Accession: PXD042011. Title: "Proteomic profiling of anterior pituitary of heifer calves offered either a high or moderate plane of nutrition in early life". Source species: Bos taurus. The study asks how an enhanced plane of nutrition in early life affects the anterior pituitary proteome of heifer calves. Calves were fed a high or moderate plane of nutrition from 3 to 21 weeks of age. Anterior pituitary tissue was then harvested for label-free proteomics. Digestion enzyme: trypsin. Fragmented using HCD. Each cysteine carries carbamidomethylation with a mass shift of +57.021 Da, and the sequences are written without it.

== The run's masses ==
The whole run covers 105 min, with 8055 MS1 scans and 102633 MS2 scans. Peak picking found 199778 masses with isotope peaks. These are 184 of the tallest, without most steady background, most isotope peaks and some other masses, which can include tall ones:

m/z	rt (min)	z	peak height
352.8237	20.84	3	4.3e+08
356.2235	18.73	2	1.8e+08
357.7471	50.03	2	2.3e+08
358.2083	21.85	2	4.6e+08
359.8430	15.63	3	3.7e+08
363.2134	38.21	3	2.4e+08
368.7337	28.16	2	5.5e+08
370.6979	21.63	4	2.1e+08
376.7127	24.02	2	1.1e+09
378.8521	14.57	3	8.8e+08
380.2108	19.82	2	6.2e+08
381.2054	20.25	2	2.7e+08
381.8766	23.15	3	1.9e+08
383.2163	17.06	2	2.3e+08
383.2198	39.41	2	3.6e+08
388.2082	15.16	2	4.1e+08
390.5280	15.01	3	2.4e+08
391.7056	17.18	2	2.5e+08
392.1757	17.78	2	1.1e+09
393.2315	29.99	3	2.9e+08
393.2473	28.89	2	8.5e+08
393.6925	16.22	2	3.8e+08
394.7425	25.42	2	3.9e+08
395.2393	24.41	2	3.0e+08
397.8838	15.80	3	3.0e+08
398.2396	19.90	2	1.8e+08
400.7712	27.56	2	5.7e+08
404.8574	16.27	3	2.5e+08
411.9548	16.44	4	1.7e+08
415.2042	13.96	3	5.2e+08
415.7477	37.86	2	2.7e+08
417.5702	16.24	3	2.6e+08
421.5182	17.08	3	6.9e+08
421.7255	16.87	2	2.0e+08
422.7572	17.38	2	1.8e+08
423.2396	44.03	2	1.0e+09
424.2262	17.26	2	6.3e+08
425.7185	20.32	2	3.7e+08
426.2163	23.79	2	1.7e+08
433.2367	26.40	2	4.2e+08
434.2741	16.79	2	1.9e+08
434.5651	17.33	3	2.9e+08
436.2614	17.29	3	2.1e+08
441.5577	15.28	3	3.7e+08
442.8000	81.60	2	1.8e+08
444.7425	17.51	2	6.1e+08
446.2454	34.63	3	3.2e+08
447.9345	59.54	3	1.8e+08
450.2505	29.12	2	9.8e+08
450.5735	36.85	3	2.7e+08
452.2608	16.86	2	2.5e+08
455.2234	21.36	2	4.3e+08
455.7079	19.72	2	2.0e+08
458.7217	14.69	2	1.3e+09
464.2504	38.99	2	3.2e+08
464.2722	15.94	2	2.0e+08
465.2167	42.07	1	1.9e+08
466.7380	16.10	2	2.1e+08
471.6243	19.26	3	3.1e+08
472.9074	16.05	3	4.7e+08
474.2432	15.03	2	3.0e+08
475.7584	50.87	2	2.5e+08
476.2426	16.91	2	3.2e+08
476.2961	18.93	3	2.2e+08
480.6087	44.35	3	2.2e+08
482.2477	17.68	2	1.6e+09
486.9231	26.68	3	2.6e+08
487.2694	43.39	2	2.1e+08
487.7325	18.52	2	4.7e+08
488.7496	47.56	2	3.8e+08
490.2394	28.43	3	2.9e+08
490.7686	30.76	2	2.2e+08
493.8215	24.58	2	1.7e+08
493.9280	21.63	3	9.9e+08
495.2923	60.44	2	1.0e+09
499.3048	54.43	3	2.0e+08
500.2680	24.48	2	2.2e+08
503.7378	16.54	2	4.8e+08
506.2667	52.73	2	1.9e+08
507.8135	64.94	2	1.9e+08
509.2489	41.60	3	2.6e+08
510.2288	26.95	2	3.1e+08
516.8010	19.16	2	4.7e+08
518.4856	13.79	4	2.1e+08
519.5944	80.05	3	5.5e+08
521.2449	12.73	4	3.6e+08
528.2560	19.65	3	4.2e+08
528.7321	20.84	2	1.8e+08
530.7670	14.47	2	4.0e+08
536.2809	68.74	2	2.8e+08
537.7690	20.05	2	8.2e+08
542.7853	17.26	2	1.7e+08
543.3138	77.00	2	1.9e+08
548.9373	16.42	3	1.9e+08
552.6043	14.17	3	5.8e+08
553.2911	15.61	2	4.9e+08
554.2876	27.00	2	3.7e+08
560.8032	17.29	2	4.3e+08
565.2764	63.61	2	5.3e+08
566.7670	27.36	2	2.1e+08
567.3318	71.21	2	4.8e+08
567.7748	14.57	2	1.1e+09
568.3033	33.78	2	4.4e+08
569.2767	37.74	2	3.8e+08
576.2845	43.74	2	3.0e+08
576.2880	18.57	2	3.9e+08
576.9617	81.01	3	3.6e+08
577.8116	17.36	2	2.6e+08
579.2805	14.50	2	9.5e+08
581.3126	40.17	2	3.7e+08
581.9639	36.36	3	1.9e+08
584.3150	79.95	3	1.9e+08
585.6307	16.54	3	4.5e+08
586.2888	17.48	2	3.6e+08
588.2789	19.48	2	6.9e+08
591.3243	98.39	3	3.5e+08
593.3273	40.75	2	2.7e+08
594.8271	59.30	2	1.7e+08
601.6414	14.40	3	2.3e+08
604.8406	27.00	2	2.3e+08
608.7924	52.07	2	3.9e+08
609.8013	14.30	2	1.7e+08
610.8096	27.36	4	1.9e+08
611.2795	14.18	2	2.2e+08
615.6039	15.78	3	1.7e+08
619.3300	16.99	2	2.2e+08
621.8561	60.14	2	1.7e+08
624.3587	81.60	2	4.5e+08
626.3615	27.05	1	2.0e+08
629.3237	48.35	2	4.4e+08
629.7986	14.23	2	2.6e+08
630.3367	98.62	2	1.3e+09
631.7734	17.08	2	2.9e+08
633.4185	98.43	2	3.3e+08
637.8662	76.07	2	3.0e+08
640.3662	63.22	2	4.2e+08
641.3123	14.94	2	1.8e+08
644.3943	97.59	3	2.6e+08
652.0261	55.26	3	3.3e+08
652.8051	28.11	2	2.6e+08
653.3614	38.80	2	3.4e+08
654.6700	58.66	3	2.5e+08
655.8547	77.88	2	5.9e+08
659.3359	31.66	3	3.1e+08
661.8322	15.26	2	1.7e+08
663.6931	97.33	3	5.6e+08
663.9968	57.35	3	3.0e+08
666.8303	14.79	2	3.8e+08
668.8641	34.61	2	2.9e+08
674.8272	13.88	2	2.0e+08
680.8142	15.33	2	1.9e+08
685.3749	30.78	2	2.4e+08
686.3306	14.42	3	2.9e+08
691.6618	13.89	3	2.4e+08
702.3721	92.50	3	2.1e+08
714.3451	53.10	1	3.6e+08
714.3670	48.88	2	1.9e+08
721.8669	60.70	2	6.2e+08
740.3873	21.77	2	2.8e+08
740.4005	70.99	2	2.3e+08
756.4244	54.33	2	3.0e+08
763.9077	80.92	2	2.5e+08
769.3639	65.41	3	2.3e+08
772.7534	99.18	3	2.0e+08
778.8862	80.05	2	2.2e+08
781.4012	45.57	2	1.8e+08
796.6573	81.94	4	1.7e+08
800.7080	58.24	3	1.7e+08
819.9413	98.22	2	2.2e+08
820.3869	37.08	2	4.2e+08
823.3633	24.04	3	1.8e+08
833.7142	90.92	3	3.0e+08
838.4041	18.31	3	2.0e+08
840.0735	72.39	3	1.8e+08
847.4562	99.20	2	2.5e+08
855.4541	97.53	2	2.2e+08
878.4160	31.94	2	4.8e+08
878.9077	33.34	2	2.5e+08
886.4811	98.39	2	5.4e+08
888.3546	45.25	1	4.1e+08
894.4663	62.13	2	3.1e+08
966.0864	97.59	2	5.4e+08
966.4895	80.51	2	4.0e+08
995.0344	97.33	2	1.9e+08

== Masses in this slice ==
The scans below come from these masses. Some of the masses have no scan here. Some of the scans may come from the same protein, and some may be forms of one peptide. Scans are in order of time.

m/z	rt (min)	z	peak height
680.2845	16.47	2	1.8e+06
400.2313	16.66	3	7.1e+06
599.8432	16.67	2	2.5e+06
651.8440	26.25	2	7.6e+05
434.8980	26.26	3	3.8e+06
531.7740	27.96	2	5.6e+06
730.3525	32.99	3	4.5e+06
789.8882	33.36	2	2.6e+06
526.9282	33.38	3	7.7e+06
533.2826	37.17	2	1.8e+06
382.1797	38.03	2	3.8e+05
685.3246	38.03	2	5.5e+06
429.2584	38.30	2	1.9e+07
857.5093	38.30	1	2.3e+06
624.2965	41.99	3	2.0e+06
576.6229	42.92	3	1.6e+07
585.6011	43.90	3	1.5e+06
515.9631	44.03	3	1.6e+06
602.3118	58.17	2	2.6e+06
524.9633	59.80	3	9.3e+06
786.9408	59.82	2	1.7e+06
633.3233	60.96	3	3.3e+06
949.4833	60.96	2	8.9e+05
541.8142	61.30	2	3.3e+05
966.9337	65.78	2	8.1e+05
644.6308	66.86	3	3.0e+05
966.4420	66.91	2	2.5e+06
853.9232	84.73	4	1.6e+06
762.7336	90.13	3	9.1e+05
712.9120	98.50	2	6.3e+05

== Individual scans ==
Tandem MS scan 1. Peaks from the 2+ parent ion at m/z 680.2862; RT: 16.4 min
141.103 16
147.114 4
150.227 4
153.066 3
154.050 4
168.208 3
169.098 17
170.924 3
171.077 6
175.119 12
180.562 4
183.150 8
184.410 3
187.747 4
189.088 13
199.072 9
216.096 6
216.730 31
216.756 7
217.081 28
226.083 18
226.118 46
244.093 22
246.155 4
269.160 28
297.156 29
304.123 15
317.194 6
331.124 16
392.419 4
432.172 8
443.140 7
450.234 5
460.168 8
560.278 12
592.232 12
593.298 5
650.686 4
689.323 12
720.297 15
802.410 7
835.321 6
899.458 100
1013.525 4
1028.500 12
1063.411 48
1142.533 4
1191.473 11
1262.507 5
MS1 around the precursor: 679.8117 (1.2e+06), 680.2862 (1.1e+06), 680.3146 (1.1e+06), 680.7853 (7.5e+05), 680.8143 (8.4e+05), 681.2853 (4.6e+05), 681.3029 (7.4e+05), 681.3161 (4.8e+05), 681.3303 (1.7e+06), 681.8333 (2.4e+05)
What each peak is: a_2 141.103; b_2 169.098; y_1 175.119; b_3 226.118; a_4 269.160; b_4 297.156; y_4 592.232; y_5 720.297; y_6 835.321; y_8 1063.411; y_10 1191.473; y_11 1262.507
Possible identities:
#1 PAGAPMDQPCCR	almost certain, 99%
Source protein: SH3 domain containing GRB2 like 2, endophilin A1 (SH3GL2, Q08DX1)

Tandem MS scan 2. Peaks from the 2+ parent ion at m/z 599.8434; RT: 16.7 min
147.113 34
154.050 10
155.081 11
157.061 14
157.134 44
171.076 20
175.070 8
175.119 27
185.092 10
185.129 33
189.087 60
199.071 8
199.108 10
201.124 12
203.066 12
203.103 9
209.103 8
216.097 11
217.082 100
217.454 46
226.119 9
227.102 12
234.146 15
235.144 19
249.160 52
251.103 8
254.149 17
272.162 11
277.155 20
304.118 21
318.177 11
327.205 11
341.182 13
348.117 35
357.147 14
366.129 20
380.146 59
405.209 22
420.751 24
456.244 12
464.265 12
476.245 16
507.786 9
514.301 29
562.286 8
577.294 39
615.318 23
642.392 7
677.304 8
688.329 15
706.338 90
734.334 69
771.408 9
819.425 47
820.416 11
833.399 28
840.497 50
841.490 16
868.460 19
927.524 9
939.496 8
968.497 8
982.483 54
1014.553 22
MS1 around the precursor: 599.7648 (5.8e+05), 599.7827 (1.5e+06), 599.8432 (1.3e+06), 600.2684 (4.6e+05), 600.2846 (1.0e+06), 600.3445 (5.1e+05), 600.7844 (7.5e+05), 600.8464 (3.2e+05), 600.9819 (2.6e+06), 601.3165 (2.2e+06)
What each peak is: a_2 157.134; y_1 175.119; b_2 185.129; b_3-H2O 254.149; b_3 272.162; internal PTK 327.205; b_4-H2O 341.182; y_7++ 420.751; b_5 456.244; y_8++ 464.265; y_9++ 507.786; y_4 514.301; y_5 642.392; y_7 840.497; y_8 927.524; y_9 1014.553
Possible identities:
#1 ALSSPTKPIER	almost certain, 99%
Source protein: Proteasome subunit beta type-10 (PSMB10, Q3T0T1)
Probable co-eluting peptide: SEYIETASGNK/2 at m/z 599.78, with y_1 147.113; b_2 217.082; y_3 318.177; b_3 380.146; y_4 405.209; y_5 476.245; y_6 577.294; y_7 706.338; y_8 819.425; y_9 982.483

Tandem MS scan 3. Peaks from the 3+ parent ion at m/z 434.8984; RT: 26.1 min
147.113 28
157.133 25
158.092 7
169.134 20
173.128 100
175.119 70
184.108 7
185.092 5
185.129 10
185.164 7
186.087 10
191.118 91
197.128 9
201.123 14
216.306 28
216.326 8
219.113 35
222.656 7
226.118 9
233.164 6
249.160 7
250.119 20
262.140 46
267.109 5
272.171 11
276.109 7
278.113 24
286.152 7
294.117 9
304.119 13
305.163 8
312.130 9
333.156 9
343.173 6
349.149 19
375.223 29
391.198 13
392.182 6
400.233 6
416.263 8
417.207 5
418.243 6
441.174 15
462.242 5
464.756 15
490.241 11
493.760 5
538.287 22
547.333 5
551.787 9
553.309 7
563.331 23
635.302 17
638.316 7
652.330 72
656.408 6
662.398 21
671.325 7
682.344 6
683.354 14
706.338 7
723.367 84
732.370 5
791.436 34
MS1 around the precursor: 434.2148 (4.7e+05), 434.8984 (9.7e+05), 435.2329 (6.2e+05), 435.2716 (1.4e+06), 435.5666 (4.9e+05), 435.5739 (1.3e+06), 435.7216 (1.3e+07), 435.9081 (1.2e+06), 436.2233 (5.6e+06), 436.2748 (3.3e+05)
What each peak is: y_1-NH3 158.092; a_2 173.128; y_1 175.119; b_2 201.123; y_2-NH3 286.152; internal SSH 312.130; y_3 416.263; internal SSHE 441.174; y_7++ 464.756; y_9++ 551.787; y_4 563.331; y_5 662.398; y_6 791.436
Possible identities:
#1 TVSSHEVFLQR	almost certain, 99%
Source protein: Sorting nexin-5 (SNX5, Q3ZBM5)
Probable co-eluting peptide: FANYIDK/2 at m/z 435.72, with y_1 147.113; b_2 219.113; y_2 262.140; b_3 333.156; y_3 375.223; y_4 538.287; y_5 652.330; y_6 723.367

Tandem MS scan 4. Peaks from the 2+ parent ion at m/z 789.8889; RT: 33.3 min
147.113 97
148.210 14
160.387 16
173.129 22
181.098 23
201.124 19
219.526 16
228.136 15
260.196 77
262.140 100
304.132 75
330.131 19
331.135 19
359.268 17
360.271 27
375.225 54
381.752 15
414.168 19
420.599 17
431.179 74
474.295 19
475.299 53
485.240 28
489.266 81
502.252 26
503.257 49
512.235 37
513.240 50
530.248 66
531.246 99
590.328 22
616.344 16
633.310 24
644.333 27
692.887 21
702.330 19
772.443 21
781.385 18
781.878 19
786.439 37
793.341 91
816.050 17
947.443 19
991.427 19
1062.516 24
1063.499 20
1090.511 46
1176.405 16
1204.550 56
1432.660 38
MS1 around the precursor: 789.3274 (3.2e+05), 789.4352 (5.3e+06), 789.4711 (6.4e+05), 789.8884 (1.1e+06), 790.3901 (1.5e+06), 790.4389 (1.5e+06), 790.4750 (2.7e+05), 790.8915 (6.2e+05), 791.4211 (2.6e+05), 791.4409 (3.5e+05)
What each peak is: y_1 147.113; y_2 262.140; y_3 375.225; y_4 489.266; b_5 633.310; y_7 786.439; b_6 793.341; a_9 1062.516; b_9 1090.511; b_10 1204.550; b_12 1432.660
Possible identities:
#1 RNQSFCPTVNLDK	almost certain, 99%
Source protein: Large ribosomal subunit protein uL15 (RPL27A, Q56K03)

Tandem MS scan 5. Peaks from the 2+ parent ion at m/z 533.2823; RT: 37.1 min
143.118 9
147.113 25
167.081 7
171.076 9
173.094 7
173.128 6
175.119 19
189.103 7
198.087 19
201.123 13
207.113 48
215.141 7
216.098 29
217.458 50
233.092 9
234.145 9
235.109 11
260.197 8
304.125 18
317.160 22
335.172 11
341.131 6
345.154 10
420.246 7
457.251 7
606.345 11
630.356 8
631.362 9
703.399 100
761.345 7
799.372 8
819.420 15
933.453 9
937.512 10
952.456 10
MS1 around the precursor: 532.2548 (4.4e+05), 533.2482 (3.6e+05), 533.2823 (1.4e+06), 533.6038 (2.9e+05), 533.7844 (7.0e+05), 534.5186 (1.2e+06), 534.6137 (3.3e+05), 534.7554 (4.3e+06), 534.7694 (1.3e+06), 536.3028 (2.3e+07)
What each peak is: y_1 147.113; b_3-H2O 198.087; b_3 216.098; y_2 234.145; b_4-H2O 345.154; y_4 420.246; y_6 606.345; y_7 703.399
Possible identities:
#1 GASFPSVSVSK	almost certain, 99%
Source protein: LSM family member 14B (LSM14B, E1BEY9)

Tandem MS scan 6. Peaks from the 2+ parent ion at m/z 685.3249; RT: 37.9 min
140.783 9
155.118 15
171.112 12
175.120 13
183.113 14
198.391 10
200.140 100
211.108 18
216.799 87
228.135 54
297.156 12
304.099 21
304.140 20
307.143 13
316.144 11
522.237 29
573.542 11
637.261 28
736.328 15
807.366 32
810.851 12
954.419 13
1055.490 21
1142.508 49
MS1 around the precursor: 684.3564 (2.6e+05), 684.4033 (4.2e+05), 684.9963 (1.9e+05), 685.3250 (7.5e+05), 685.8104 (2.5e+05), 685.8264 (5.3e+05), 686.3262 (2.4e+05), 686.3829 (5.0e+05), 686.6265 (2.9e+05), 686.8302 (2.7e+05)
What each peak is: internal AV 171.112; a_2 200.140; b_2-NH3 211.108; b_2 228.135; b_3-H2O 297.156; y_2 307.143; y_5 522.237; y_6 637.261; y_7 736.328; y_8 807.366; y_9 954.419; y_10 1055.490; y_11 1142.508
Possible identities:
#1 NLSTFAVDGGTCK	almost certain, 99%
Source protein: Glutamine amidotransferase class 1 domain containing 3 (GATD3, F6Q0E0)

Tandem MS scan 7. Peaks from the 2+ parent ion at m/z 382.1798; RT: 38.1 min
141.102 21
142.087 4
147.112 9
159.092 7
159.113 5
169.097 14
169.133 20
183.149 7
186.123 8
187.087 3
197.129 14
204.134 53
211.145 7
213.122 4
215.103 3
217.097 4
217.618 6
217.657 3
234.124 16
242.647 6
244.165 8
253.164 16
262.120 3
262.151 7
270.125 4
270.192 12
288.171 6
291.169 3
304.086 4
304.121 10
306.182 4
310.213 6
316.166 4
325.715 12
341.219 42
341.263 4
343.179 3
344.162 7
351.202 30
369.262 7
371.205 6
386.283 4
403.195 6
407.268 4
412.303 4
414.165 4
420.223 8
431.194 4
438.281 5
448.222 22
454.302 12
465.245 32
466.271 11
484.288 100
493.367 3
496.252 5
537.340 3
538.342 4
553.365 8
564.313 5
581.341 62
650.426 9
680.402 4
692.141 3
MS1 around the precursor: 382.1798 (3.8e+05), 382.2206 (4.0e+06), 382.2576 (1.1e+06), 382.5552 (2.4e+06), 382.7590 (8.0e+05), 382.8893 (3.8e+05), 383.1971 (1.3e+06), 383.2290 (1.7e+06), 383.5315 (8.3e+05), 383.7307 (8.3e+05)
What each peak is: none
Possible identities: no confident match

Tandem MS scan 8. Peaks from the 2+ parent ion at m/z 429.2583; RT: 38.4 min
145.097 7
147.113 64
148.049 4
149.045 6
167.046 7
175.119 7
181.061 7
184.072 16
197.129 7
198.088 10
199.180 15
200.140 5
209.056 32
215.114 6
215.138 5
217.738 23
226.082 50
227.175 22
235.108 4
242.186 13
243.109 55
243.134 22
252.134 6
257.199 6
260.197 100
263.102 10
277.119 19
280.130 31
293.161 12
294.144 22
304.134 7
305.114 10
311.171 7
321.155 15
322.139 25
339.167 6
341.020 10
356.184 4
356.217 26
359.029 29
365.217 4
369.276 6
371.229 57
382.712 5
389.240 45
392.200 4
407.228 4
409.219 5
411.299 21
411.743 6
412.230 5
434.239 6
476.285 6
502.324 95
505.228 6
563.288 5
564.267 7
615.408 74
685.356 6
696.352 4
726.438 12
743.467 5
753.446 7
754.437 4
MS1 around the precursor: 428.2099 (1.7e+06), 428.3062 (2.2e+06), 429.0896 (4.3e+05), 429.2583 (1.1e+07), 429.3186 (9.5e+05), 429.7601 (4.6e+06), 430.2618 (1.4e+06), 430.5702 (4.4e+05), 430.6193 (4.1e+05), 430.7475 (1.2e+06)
What each peak is: y_1 147.113; internal LI-CO 199.180; a_2 215.114; internal IE-CO 215.138; b_2-NH3 226.082; internal LI 227.175; y_2-H2O 242.186; b_2 243.109; internal IE 243.134; y_2 260.197; b_3-NH3 339.167; internal LIE 356.217; y_3-H2O 371.229; y_3 389.240; y_4 502.324; y_5 615.408; y_6-NH3 726.438; y_6 743.467
Possible identities:
#1 NQLIELK	highly likely, 95%
Source protein: Procollagen C-endopeptidase enhancer 2 (PCOLCE2, Q1RMV2)

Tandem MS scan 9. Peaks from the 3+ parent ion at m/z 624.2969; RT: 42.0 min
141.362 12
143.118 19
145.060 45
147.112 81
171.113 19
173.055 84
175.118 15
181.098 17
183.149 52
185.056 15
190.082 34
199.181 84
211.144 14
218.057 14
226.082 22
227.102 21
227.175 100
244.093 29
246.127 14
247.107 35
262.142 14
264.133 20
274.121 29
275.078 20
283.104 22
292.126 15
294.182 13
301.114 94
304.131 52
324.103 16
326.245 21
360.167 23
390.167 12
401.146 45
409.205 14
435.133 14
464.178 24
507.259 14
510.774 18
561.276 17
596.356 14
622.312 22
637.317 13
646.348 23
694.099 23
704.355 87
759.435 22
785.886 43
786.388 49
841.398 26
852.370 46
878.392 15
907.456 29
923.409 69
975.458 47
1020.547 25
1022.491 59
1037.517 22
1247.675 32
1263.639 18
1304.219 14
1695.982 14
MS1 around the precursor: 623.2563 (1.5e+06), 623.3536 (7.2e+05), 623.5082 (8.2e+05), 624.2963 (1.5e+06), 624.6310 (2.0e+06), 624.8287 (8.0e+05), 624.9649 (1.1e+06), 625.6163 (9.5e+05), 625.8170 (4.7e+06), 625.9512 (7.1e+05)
What each peak is: a_2 145.060; y_1 147.112; b_2 173.055; internal CGG 275.078; b_3-H2O 283.104; y_2 294.182; b_3 301.114; b_4 464.178; y_5-H2O 507.259; y_9++ 510.774; y_6 622.312; y_13++ 704.355; y_14++ 785.886; y_14++ isotope 786.388; y_15-NH3++ 841.398; y_8 907.456; y_9 1020.547; y_12 1247.675
Possible identities:
#1 GDQYCGGLLERPSGSFK	almost certain, 99%
Source protein: Procollagen C-endopeptidase enhancer 2 (PCOLCE2, Q1RMV2)

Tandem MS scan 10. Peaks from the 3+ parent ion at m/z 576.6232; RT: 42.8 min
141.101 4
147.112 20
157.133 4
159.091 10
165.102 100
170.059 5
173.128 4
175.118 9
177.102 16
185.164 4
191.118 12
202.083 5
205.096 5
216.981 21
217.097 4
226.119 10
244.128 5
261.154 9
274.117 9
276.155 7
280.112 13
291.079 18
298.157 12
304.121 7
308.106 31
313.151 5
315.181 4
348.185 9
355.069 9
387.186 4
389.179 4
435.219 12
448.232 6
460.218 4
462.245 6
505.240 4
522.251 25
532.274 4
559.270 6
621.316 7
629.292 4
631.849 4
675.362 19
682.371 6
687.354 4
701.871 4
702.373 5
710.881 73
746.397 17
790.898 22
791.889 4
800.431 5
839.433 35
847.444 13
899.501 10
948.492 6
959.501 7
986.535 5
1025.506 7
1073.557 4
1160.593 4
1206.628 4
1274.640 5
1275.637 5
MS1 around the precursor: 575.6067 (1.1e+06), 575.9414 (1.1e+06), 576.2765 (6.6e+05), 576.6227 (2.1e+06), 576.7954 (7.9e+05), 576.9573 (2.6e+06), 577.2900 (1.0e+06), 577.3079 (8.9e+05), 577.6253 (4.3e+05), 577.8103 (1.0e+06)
What each peak is: y_1 147.112; internal PGA 226.119; y_2-NH3 244.128; y_2 261.154; a_2 280.112; b_2 308.106; y_3 348.185; y_4 435.219; internal GTFR 462.245; y_5 522.251; y_6 621.316; y_12++ 631.849; y_13++ 682.371; y_14-H2O++ 701.871; y_14-NH3++ 702.373; y_14++ 710.881; y_15++ 790.898; y_10 959.501; b_11 1206.628; b_12-H2O 1275.637
Possible identities:
#1 FCGTFRPGALVSSSNK	almost certain, 99%
Source protein: Procollagen C-endopeptidase enhancer 2 (PCOLCE2, Q1RMV2)

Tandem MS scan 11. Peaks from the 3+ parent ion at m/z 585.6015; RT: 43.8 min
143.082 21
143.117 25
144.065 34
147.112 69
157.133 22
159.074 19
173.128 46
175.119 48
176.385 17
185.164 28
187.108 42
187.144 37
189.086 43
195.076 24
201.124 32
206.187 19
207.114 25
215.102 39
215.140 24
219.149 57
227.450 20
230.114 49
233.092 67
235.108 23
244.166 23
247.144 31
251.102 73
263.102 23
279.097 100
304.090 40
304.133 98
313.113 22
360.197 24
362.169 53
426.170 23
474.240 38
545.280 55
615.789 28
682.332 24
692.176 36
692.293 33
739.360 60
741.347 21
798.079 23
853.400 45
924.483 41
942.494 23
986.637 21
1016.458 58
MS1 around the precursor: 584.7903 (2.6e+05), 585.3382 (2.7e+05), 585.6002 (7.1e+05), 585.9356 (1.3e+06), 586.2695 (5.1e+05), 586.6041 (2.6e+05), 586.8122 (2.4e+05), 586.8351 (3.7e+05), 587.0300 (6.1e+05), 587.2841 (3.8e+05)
What each peak is: y_1 175.119; a_2 251.102; b_2 279.097; y_3 360.197; internal DFV 362.169; b_3 426.170; y_4 474.240; y_5 545.280; y_11++ 615.789; y_6 682.332; y_7 739.360; y_8 853.400; y_9 1016.458
Possible identities:
#1 YDFVDVYNGHANGQR	almost certain, 99%
Source protein: Procollagen C-endopeptidase enhancer 2 (PCOLCE2, Q1RMV2)

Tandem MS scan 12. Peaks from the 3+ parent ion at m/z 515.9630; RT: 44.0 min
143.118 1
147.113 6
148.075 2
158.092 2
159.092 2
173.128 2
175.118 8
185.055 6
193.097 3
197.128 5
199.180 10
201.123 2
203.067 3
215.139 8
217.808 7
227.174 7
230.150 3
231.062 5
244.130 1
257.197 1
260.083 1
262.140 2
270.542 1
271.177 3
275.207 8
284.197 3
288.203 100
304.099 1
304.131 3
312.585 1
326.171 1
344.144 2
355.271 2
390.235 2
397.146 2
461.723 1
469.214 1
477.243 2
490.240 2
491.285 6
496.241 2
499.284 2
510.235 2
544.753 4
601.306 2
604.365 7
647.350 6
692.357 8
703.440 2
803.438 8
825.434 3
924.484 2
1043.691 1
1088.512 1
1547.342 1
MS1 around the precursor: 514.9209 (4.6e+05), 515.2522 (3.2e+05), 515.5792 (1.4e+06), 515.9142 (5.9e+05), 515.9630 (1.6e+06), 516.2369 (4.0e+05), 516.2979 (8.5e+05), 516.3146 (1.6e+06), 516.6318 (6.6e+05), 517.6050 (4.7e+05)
What each peak is: y_1 147.113; a_2 215.139; y_2-H2O 257.197; y_2 275.207; b_3-H2O 326.171; y_3 390.235; y_4 491.285; y_5 604.365; y_6 703.440; b_7-H2O 825.434
Possible identities:
#1 EITKLEEVLTDKK	almost certain, 99%
Source protein: Glutathione-dependent dehydroascorbate reductase (LOC785216, E1BJ08)

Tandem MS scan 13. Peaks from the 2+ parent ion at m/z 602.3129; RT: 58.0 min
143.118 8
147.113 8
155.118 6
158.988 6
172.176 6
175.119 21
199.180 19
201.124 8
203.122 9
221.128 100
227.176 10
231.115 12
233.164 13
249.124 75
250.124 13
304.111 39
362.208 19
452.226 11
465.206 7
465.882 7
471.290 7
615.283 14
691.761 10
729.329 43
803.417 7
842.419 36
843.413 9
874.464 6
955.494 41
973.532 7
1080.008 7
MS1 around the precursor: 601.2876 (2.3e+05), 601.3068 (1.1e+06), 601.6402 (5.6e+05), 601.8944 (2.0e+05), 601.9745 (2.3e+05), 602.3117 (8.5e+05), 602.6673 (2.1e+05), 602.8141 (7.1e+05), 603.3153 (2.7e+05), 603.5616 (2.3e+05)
What each peak is: y_1 175.119; internal LI-CO 199.180; a_2 221.128; internal LI 227.176; b_2-H2O 231.115; b_2 249.124; b_3 362.208; y_3 452.226; y_4 615.283; y_5 729.329; y_6 842.419; y_7 955.494
Possible identities:
#1 TFLINYYNR	almost certain, 99%
Source protein: Sorting nexin-5 (SNX5, Q3ZBM5)

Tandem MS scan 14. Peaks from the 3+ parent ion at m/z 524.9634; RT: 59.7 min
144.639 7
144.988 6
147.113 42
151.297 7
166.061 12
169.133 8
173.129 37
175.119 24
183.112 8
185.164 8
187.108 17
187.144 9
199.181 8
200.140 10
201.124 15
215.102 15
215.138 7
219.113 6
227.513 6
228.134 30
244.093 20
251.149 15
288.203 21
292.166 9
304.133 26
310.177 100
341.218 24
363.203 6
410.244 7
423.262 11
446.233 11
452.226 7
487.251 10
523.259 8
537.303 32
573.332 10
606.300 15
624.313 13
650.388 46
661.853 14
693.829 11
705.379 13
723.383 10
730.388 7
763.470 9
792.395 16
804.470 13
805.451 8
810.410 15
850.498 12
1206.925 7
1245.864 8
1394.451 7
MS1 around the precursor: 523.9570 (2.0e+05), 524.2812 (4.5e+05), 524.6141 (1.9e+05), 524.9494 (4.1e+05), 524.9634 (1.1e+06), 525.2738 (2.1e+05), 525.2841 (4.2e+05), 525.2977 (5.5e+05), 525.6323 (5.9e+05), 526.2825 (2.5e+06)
What each peak is: y_1 147.113; internal SL-CO 173.129; internal SL-H2O 183.112; internal VS 187.108; internal IN-CO 200.140; internal SL 201.124; internal IN 228.134; internal LH 251.149; y_2-H2O 292.166; y_2 310.177; internal IIN 341.218; y_3 423.262; b_5 452.226; b_6 523.259; y_4 537.303; b_7-H2O 606.300; b_7 624.313; y_5 650.388; b_8 723.383; y_6 763.470; b_9-H2O 792.395; b_9 810.410; y_7 850.498
Possible identities:
#1 GGSLHATVSIINIYK	almost certain, 99%
Source protein: Procollagen C-endopeptidase enhancer 2 (PCOLCE2, Q1RMV2)

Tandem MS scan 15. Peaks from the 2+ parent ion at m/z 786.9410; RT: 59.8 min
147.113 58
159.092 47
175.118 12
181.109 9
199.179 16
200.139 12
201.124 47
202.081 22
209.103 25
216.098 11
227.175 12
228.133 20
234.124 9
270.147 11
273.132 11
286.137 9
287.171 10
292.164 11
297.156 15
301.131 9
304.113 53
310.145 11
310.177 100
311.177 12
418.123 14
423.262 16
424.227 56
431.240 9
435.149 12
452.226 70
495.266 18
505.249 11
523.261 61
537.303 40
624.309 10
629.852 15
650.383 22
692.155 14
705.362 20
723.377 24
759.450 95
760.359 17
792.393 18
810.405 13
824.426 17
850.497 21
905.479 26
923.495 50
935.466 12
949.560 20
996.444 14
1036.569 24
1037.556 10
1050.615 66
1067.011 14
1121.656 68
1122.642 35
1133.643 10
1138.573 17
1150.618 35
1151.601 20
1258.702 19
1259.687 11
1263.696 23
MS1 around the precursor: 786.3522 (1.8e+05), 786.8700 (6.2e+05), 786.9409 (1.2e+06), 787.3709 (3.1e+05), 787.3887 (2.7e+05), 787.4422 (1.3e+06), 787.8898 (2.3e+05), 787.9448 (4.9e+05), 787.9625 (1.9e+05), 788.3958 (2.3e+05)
Same neutral mass as scan 14, at another charge and at about the same time. Recurring here: scan 14's b_8, b_9, y_1, y_2, y_3, y_4, y_5 and y_7.
What each peak is: y_1 147.113; internal HA-CO 181.109; internal II-CO 199.179; internal IN-CO 200.139; internal SL 201.124; b_3 202.081; internal HA 209.103; internal II 227.175; internal IN 228.133; y_2-H2O 292.164; b_4-H2O 297.156; y_2 310.177; y_3 423.262; a_5 424.227; b_5 452.226; a_6 495.266; b_6-H2O 505.249; b_6 523.261; y_4 537.303; b_7 624.309; y_11++ 629.852; y_5 650.383; b_8-H2O 705.362; b_8 723.377; b_9-H2O 792.393; b_9 810.405; y_7 850.497; b_10-H2O 905.479; b_10 923.495; y_8 949.560; b_11 1036.569; y_9 1050.615; y_10 1121.656; b_12 1150.618; y_11 1258.702; b_13 1263.696
Possible identities:
#1 GGSLHATVSIINIYK	almost certain, 99%
Source protein: Procollagen C-endopeptidase enhancer 2 (PCOLCE2, Q1RMV2)

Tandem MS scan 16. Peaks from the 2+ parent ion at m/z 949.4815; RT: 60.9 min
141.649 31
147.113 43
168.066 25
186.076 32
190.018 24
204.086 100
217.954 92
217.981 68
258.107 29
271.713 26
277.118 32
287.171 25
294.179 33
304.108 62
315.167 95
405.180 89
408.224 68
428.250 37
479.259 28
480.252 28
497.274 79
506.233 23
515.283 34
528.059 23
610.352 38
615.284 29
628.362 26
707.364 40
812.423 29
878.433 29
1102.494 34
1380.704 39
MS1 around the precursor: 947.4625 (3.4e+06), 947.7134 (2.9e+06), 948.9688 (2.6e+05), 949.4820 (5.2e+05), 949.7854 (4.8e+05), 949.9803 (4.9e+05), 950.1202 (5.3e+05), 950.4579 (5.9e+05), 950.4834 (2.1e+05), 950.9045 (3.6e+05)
What each peak is: y_1 147.113; b_2 277.118; internal SAK 287.171; y_2 294.179; internal AKD 315.167; b_3 405.180; y_3 408.224; y_12 1380.704
Possible identities:
#1 FEQLSESAKDELINFK	highly likely, 90%
Source protein: Sorting nexin-5 (SNX5, Q3ZBM5)

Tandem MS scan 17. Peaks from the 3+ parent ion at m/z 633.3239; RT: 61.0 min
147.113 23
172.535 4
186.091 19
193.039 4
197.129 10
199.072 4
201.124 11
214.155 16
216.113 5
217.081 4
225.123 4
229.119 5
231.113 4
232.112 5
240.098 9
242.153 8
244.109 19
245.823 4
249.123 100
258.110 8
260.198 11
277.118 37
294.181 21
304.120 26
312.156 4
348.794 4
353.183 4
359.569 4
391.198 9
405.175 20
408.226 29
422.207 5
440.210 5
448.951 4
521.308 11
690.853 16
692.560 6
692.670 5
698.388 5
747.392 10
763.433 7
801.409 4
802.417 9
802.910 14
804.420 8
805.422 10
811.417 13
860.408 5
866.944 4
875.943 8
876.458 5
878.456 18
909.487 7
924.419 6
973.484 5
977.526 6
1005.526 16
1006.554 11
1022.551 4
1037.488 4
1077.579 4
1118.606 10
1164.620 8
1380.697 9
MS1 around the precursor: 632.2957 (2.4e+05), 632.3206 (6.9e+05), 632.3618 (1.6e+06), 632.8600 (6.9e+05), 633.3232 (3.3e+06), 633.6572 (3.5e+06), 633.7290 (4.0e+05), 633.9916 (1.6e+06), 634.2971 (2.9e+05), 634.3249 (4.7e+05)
The same neutral mass as scan 16, at another charge and at about the same time. Recurring here: scan 16's b_2, b_3, y_1, y_2, y_3 and y_12.
What each peak is: y_1 147.113; internal SE-H2O 199.072; internal LS 201.124; internal SE 217.081; internal EQ-H2O 240.098; a_2 249.123; internal EQ 258.110; b_2 277.118; y_2 294.181; y_3-NH3 391.198; b_3 405.175; y_3 408.226; y_4 521.308; y_12++ 690.853; y_13++ 747.392; y_6 763.433; y_14-H2O++ 802.417; y_14-NH3++ 802.910; y_14++ 811.417; y_15-H2O++ 866.944; y_15++ 875.943; y_7 878.456; y_8 1006.554; y_9 1077.579; y_10 1164.620; y_12 1380.697
Possible identities:
#1 FEQLSESAKDELINFK	almost certain, 99%
Source protein: Sorting nexin-5 (SNX5, Q3ZBM5)

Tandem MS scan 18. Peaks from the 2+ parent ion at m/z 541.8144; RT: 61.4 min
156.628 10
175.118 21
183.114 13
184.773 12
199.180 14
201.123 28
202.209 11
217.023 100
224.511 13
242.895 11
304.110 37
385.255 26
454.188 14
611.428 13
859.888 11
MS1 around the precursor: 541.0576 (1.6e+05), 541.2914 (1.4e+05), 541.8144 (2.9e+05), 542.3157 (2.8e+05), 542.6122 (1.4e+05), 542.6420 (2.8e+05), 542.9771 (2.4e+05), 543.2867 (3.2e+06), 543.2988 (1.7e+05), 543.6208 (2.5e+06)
What each peak is: y_1 175.118; a_2 201.123; y_3 385.255; b_4-H2O 454.188; y_5 611.428
Possible identities:
#1 EVQDLIPLR	highly likely, 90%
Source protein: Synaptotagmin-like protein 1 (SYTL1, E1BBK9)

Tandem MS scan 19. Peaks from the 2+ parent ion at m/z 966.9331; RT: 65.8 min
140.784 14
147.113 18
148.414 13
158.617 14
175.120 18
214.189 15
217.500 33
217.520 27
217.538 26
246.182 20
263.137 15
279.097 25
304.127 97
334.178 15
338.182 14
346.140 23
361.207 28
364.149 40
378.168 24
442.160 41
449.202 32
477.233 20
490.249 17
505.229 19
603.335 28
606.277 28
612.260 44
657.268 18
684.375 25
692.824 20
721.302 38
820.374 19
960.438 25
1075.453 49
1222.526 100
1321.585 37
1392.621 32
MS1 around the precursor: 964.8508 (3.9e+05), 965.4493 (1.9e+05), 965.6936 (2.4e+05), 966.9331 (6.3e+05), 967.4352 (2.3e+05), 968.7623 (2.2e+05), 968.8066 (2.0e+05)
What each peak is: y_1 175.120; b_2 279.097; b_3 442.160; internal DYVA 449.202; b_5 612.260; y_9 960.438; y_10 1075.453; y_11 1222.526; y_12 1321.585; y_13 1392.621
Possible identities:
#1 YDYVAVFN[Deamidated]GGEINDAER	almost certain, 98%
Source protein: Procollagen C-endopeptidase enhancer 2 (PCOLCE2, Q1RMV2)

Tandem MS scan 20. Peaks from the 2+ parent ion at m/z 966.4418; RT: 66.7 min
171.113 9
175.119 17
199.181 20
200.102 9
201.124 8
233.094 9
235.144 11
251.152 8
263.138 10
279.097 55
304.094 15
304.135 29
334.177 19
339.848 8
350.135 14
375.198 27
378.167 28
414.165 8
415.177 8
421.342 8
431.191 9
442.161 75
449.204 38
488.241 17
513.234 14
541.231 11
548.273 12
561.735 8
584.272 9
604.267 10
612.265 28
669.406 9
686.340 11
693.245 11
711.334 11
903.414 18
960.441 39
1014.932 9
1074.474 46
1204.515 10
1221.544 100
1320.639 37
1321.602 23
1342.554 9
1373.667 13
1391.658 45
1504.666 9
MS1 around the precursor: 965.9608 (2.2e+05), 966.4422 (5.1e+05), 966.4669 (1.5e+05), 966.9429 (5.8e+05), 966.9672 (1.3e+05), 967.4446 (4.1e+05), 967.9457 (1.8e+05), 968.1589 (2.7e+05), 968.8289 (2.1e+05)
Relative to scan 19, this peptide measures about 0.98 Da lighter. Recurring here: scan 19's b_2, b_3, b_5, y_1 and y_9. Moved by the same mass: scan 19's y_10 to 1074.474, y_11 to 1221.544, y_13 to 1391.658.
What each peak is: internal VA 171.113; y_1 175.119; internal YV-CO 235.144; internal YV 263.138; b_2 279.097; internal YVA 334.177; y_3 375.198; internal DYV 378.167; a_3 414.165; b_3 442.161; internal DYVA 449.204; a_4 513.234; b_4 541.231; a_5 584.272; y_5 604.267; b_5 612.265; b_6 711.334; y_8 903.414; y_9 960.441; y_10 1074.474; y_11-NH3 1204.515; y_11 1221.544; y_13 1391.658
Possible identities:
#1 YDYVAVFNGGEINDAER	almost certain, 99%
Source protein: Procollagen C-endopeptidase enhancer 2 (PCOLCE2, Q1RMV2)

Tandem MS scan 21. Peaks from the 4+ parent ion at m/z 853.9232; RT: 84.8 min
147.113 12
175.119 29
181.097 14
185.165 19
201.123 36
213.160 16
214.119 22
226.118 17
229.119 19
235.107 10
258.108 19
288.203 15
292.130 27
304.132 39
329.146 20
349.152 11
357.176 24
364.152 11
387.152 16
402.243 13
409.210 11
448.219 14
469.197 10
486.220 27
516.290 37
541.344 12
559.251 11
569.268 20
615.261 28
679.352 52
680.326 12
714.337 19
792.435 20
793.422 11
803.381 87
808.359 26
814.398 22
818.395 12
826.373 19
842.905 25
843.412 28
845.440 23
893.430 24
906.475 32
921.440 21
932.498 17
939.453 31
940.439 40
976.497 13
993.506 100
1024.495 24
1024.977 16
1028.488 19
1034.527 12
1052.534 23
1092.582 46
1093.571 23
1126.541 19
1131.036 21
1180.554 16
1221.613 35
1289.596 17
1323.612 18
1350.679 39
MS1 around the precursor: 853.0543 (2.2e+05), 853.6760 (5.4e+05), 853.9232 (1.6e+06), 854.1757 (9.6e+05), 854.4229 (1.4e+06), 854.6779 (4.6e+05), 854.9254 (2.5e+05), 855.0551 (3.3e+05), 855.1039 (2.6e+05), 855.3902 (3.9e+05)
What each peak is: y_1 175.119; internal VGG 214.119; b_2 292.130; internal GGVD 329.146; b_3 349.152; internal DFT 364.152; internal QGYV 448.219; y_5 569.268; y_7 803.381; b_8-H2O 808.359; y_14++ 814.398; b_8 826.373; y_15++ 842.905; y_15++ isotope 843.412; y_16++ 893.430; b_9-H2O 921.440; b_9 939.453; y_8 940.439; y_18++ 1024.495; b_10-H2O 1034.527; b_10 1052.534; y_10 1126.541; y_21++ 1131.036; y_22++ 1180.554; y_11 1289.596
Possible identities:
#1 YQGYVGASLIVGGVDFTGPQLYSVHPHGSYSR as its M+1 isotope	almost certain, 99%
Source protein: Proteasome subunit beta type-10 (PSMB10, Q3T0T1)

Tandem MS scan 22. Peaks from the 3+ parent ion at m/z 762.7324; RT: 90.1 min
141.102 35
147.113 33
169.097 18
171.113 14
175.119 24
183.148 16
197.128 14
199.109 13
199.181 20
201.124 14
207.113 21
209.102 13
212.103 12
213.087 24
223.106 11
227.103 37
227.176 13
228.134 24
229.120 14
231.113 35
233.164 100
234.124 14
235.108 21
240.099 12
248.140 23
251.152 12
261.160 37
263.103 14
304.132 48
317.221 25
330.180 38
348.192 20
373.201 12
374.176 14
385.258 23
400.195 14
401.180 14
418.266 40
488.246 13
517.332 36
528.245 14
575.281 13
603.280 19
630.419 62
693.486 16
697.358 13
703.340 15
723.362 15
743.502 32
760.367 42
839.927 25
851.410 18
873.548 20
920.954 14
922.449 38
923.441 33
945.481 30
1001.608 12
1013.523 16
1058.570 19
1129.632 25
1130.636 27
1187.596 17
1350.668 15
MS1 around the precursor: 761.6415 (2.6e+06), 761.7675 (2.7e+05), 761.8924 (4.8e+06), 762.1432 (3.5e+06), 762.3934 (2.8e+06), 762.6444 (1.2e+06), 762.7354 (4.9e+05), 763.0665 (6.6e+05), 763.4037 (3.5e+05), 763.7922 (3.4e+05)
What each peak is: y_1 147.113; internal IGG 228.134; a_2 233.164; b_2 261.160; b_3-H2O 330.180; b_3 348.192; y_6 760.367; y_15++ 839.927; y_8 945.481; y_18++ 1013.523; y_9 1058.570; y_10 1187.596; y_11 1350.668
Possible identities:
#1 FLSFIGGTLYEIGKPEMQQK	highly likely, 90%
Source protein: S1 RNA-binding domain-containing protein 1 (SRBD1, G3N3X2)

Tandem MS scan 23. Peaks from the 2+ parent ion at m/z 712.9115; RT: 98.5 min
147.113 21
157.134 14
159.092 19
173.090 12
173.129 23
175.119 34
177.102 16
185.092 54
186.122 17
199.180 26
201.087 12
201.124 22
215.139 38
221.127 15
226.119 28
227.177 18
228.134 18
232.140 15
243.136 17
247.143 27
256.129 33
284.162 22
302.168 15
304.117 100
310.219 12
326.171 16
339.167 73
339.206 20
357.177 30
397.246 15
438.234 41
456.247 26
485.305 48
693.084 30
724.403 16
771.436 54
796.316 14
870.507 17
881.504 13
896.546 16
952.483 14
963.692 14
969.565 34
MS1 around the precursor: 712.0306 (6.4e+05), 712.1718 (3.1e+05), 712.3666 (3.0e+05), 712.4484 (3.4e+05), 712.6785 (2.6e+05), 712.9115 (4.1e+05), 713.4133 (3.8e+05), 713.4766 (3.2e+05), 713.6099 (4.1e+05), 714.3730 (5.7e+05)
What each peak is: y_1 147.113; W immonium 159.092; b_2 185.092; a_3 228.134; b_3 256.129; internal PVE 326.171; b_4-H2O 339.167; b_4 357.177; b_5-H2O 438.234; b_5 456.247; y_6 771.436; y_7 870.507
Possible identities:
#1 [Acetyl]-AAATVVVPVEWIK	almost certain, 99%
Source protein: THO complex subunit 2 (THOC2, F1N153)

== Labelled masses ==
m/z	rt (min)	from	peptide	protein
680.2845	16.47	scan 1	PAGAPMDQPCCR	SH3GL2
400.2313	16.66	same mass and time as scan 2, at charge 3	ALSSPTKPIER	PSMB10
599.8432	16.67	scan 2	ALSSPTKPIER	PSMB10
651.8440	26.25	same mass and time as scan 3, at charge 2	TVSSHEVFLQR	SNX5
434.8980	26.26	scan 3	TVSSHEVFLQR	SNX5
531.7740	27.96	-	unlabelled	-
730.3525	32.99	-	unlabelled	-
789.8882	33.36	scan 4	RNQSFCPTVNLDK	RPL27A
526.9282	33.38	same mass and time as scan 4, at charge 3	RNQSFCPTVNLDK	RPL27A
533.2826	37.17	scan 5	GASFPSVSVSK	LSM14B
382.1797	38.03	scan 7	unlabelled	-
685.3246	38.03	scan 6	NLSTFAVDGGTCK	GATD3
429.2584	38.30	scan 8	NQLIELK	PCOLCE2
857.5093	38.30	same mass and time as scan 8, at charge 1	NQLIELK	PCOLCE2
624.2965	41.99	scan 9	GDQYCGGLLERPSGSFK	PCOLCE2
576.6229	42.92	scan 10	FCGTFRPGALVSSSNK	PCOLCE2
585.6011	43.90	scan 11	YDFVDVYNGHANGQR	PCOLCE2
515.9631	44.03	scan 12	EITKLEEVLTDKK	Glutathione-dependent dehydroascorbate reductase (E1BJ08)
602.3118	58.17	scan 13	TFLINYYNR	SNX5
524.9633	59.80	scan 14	GGSLHATVSIINIYK	PCOLCE2
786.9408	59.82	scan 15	GGSLHATVSIINIYK	PCOLCE2
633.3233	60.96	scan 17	FEQLSESAKDELINFK	SNX5
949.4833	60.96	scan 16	FEQLSESAKDELINFK	SNX5
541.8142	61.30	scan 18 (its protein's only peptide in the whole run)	EVQDLIPLR	SYTL1 (rests on one peptide)
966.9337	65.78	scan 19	YDYVAVFN[Deamidated]GGEINDAER	PCOLCE2
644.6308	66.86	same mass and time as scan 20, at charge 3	YDYVAVFNGGEINDAER	PCOLCE2
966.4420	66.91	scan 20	YDYVAVFNGGEINDAER	PCOLCE2
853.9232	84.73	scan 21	YQGYVGASLIVGGVDFTGPQLYSVHPHGSYSR as its M+1 isotope	PSMB10
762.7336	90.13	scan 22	FLSFIGGTLYEIGKPEMQQK	SRBD1
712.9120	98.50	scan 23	[Acetyl]-AAATVVVPVEWIK	THOC2

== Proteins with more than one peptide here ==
- Scans 2 and 21: 2 peptides of Proteasome subunit beta type-10 (PSMB10, Q3T0T1). These scans cover residues 129-160 and 227-237 of its 273 residues.
- Scans 3, 13, 16 and 17: 3 peptides of Sorting nexin-5 (SNX5, Q3ZBM5). These scans cover residues 139-149, 214-222 and 350-365 of its 404 residues.
- Scans 8, 9, 10, 11, 14, 15, 19 and 20: 6 peptides of Procollagen C-endopeptidase enhancer 2 (PCOLCE2, Q1RMV2). These scans cover residues 88-102, 106-121, 150-166, 190-196, 210-226 and 330-344 of its 416 residues.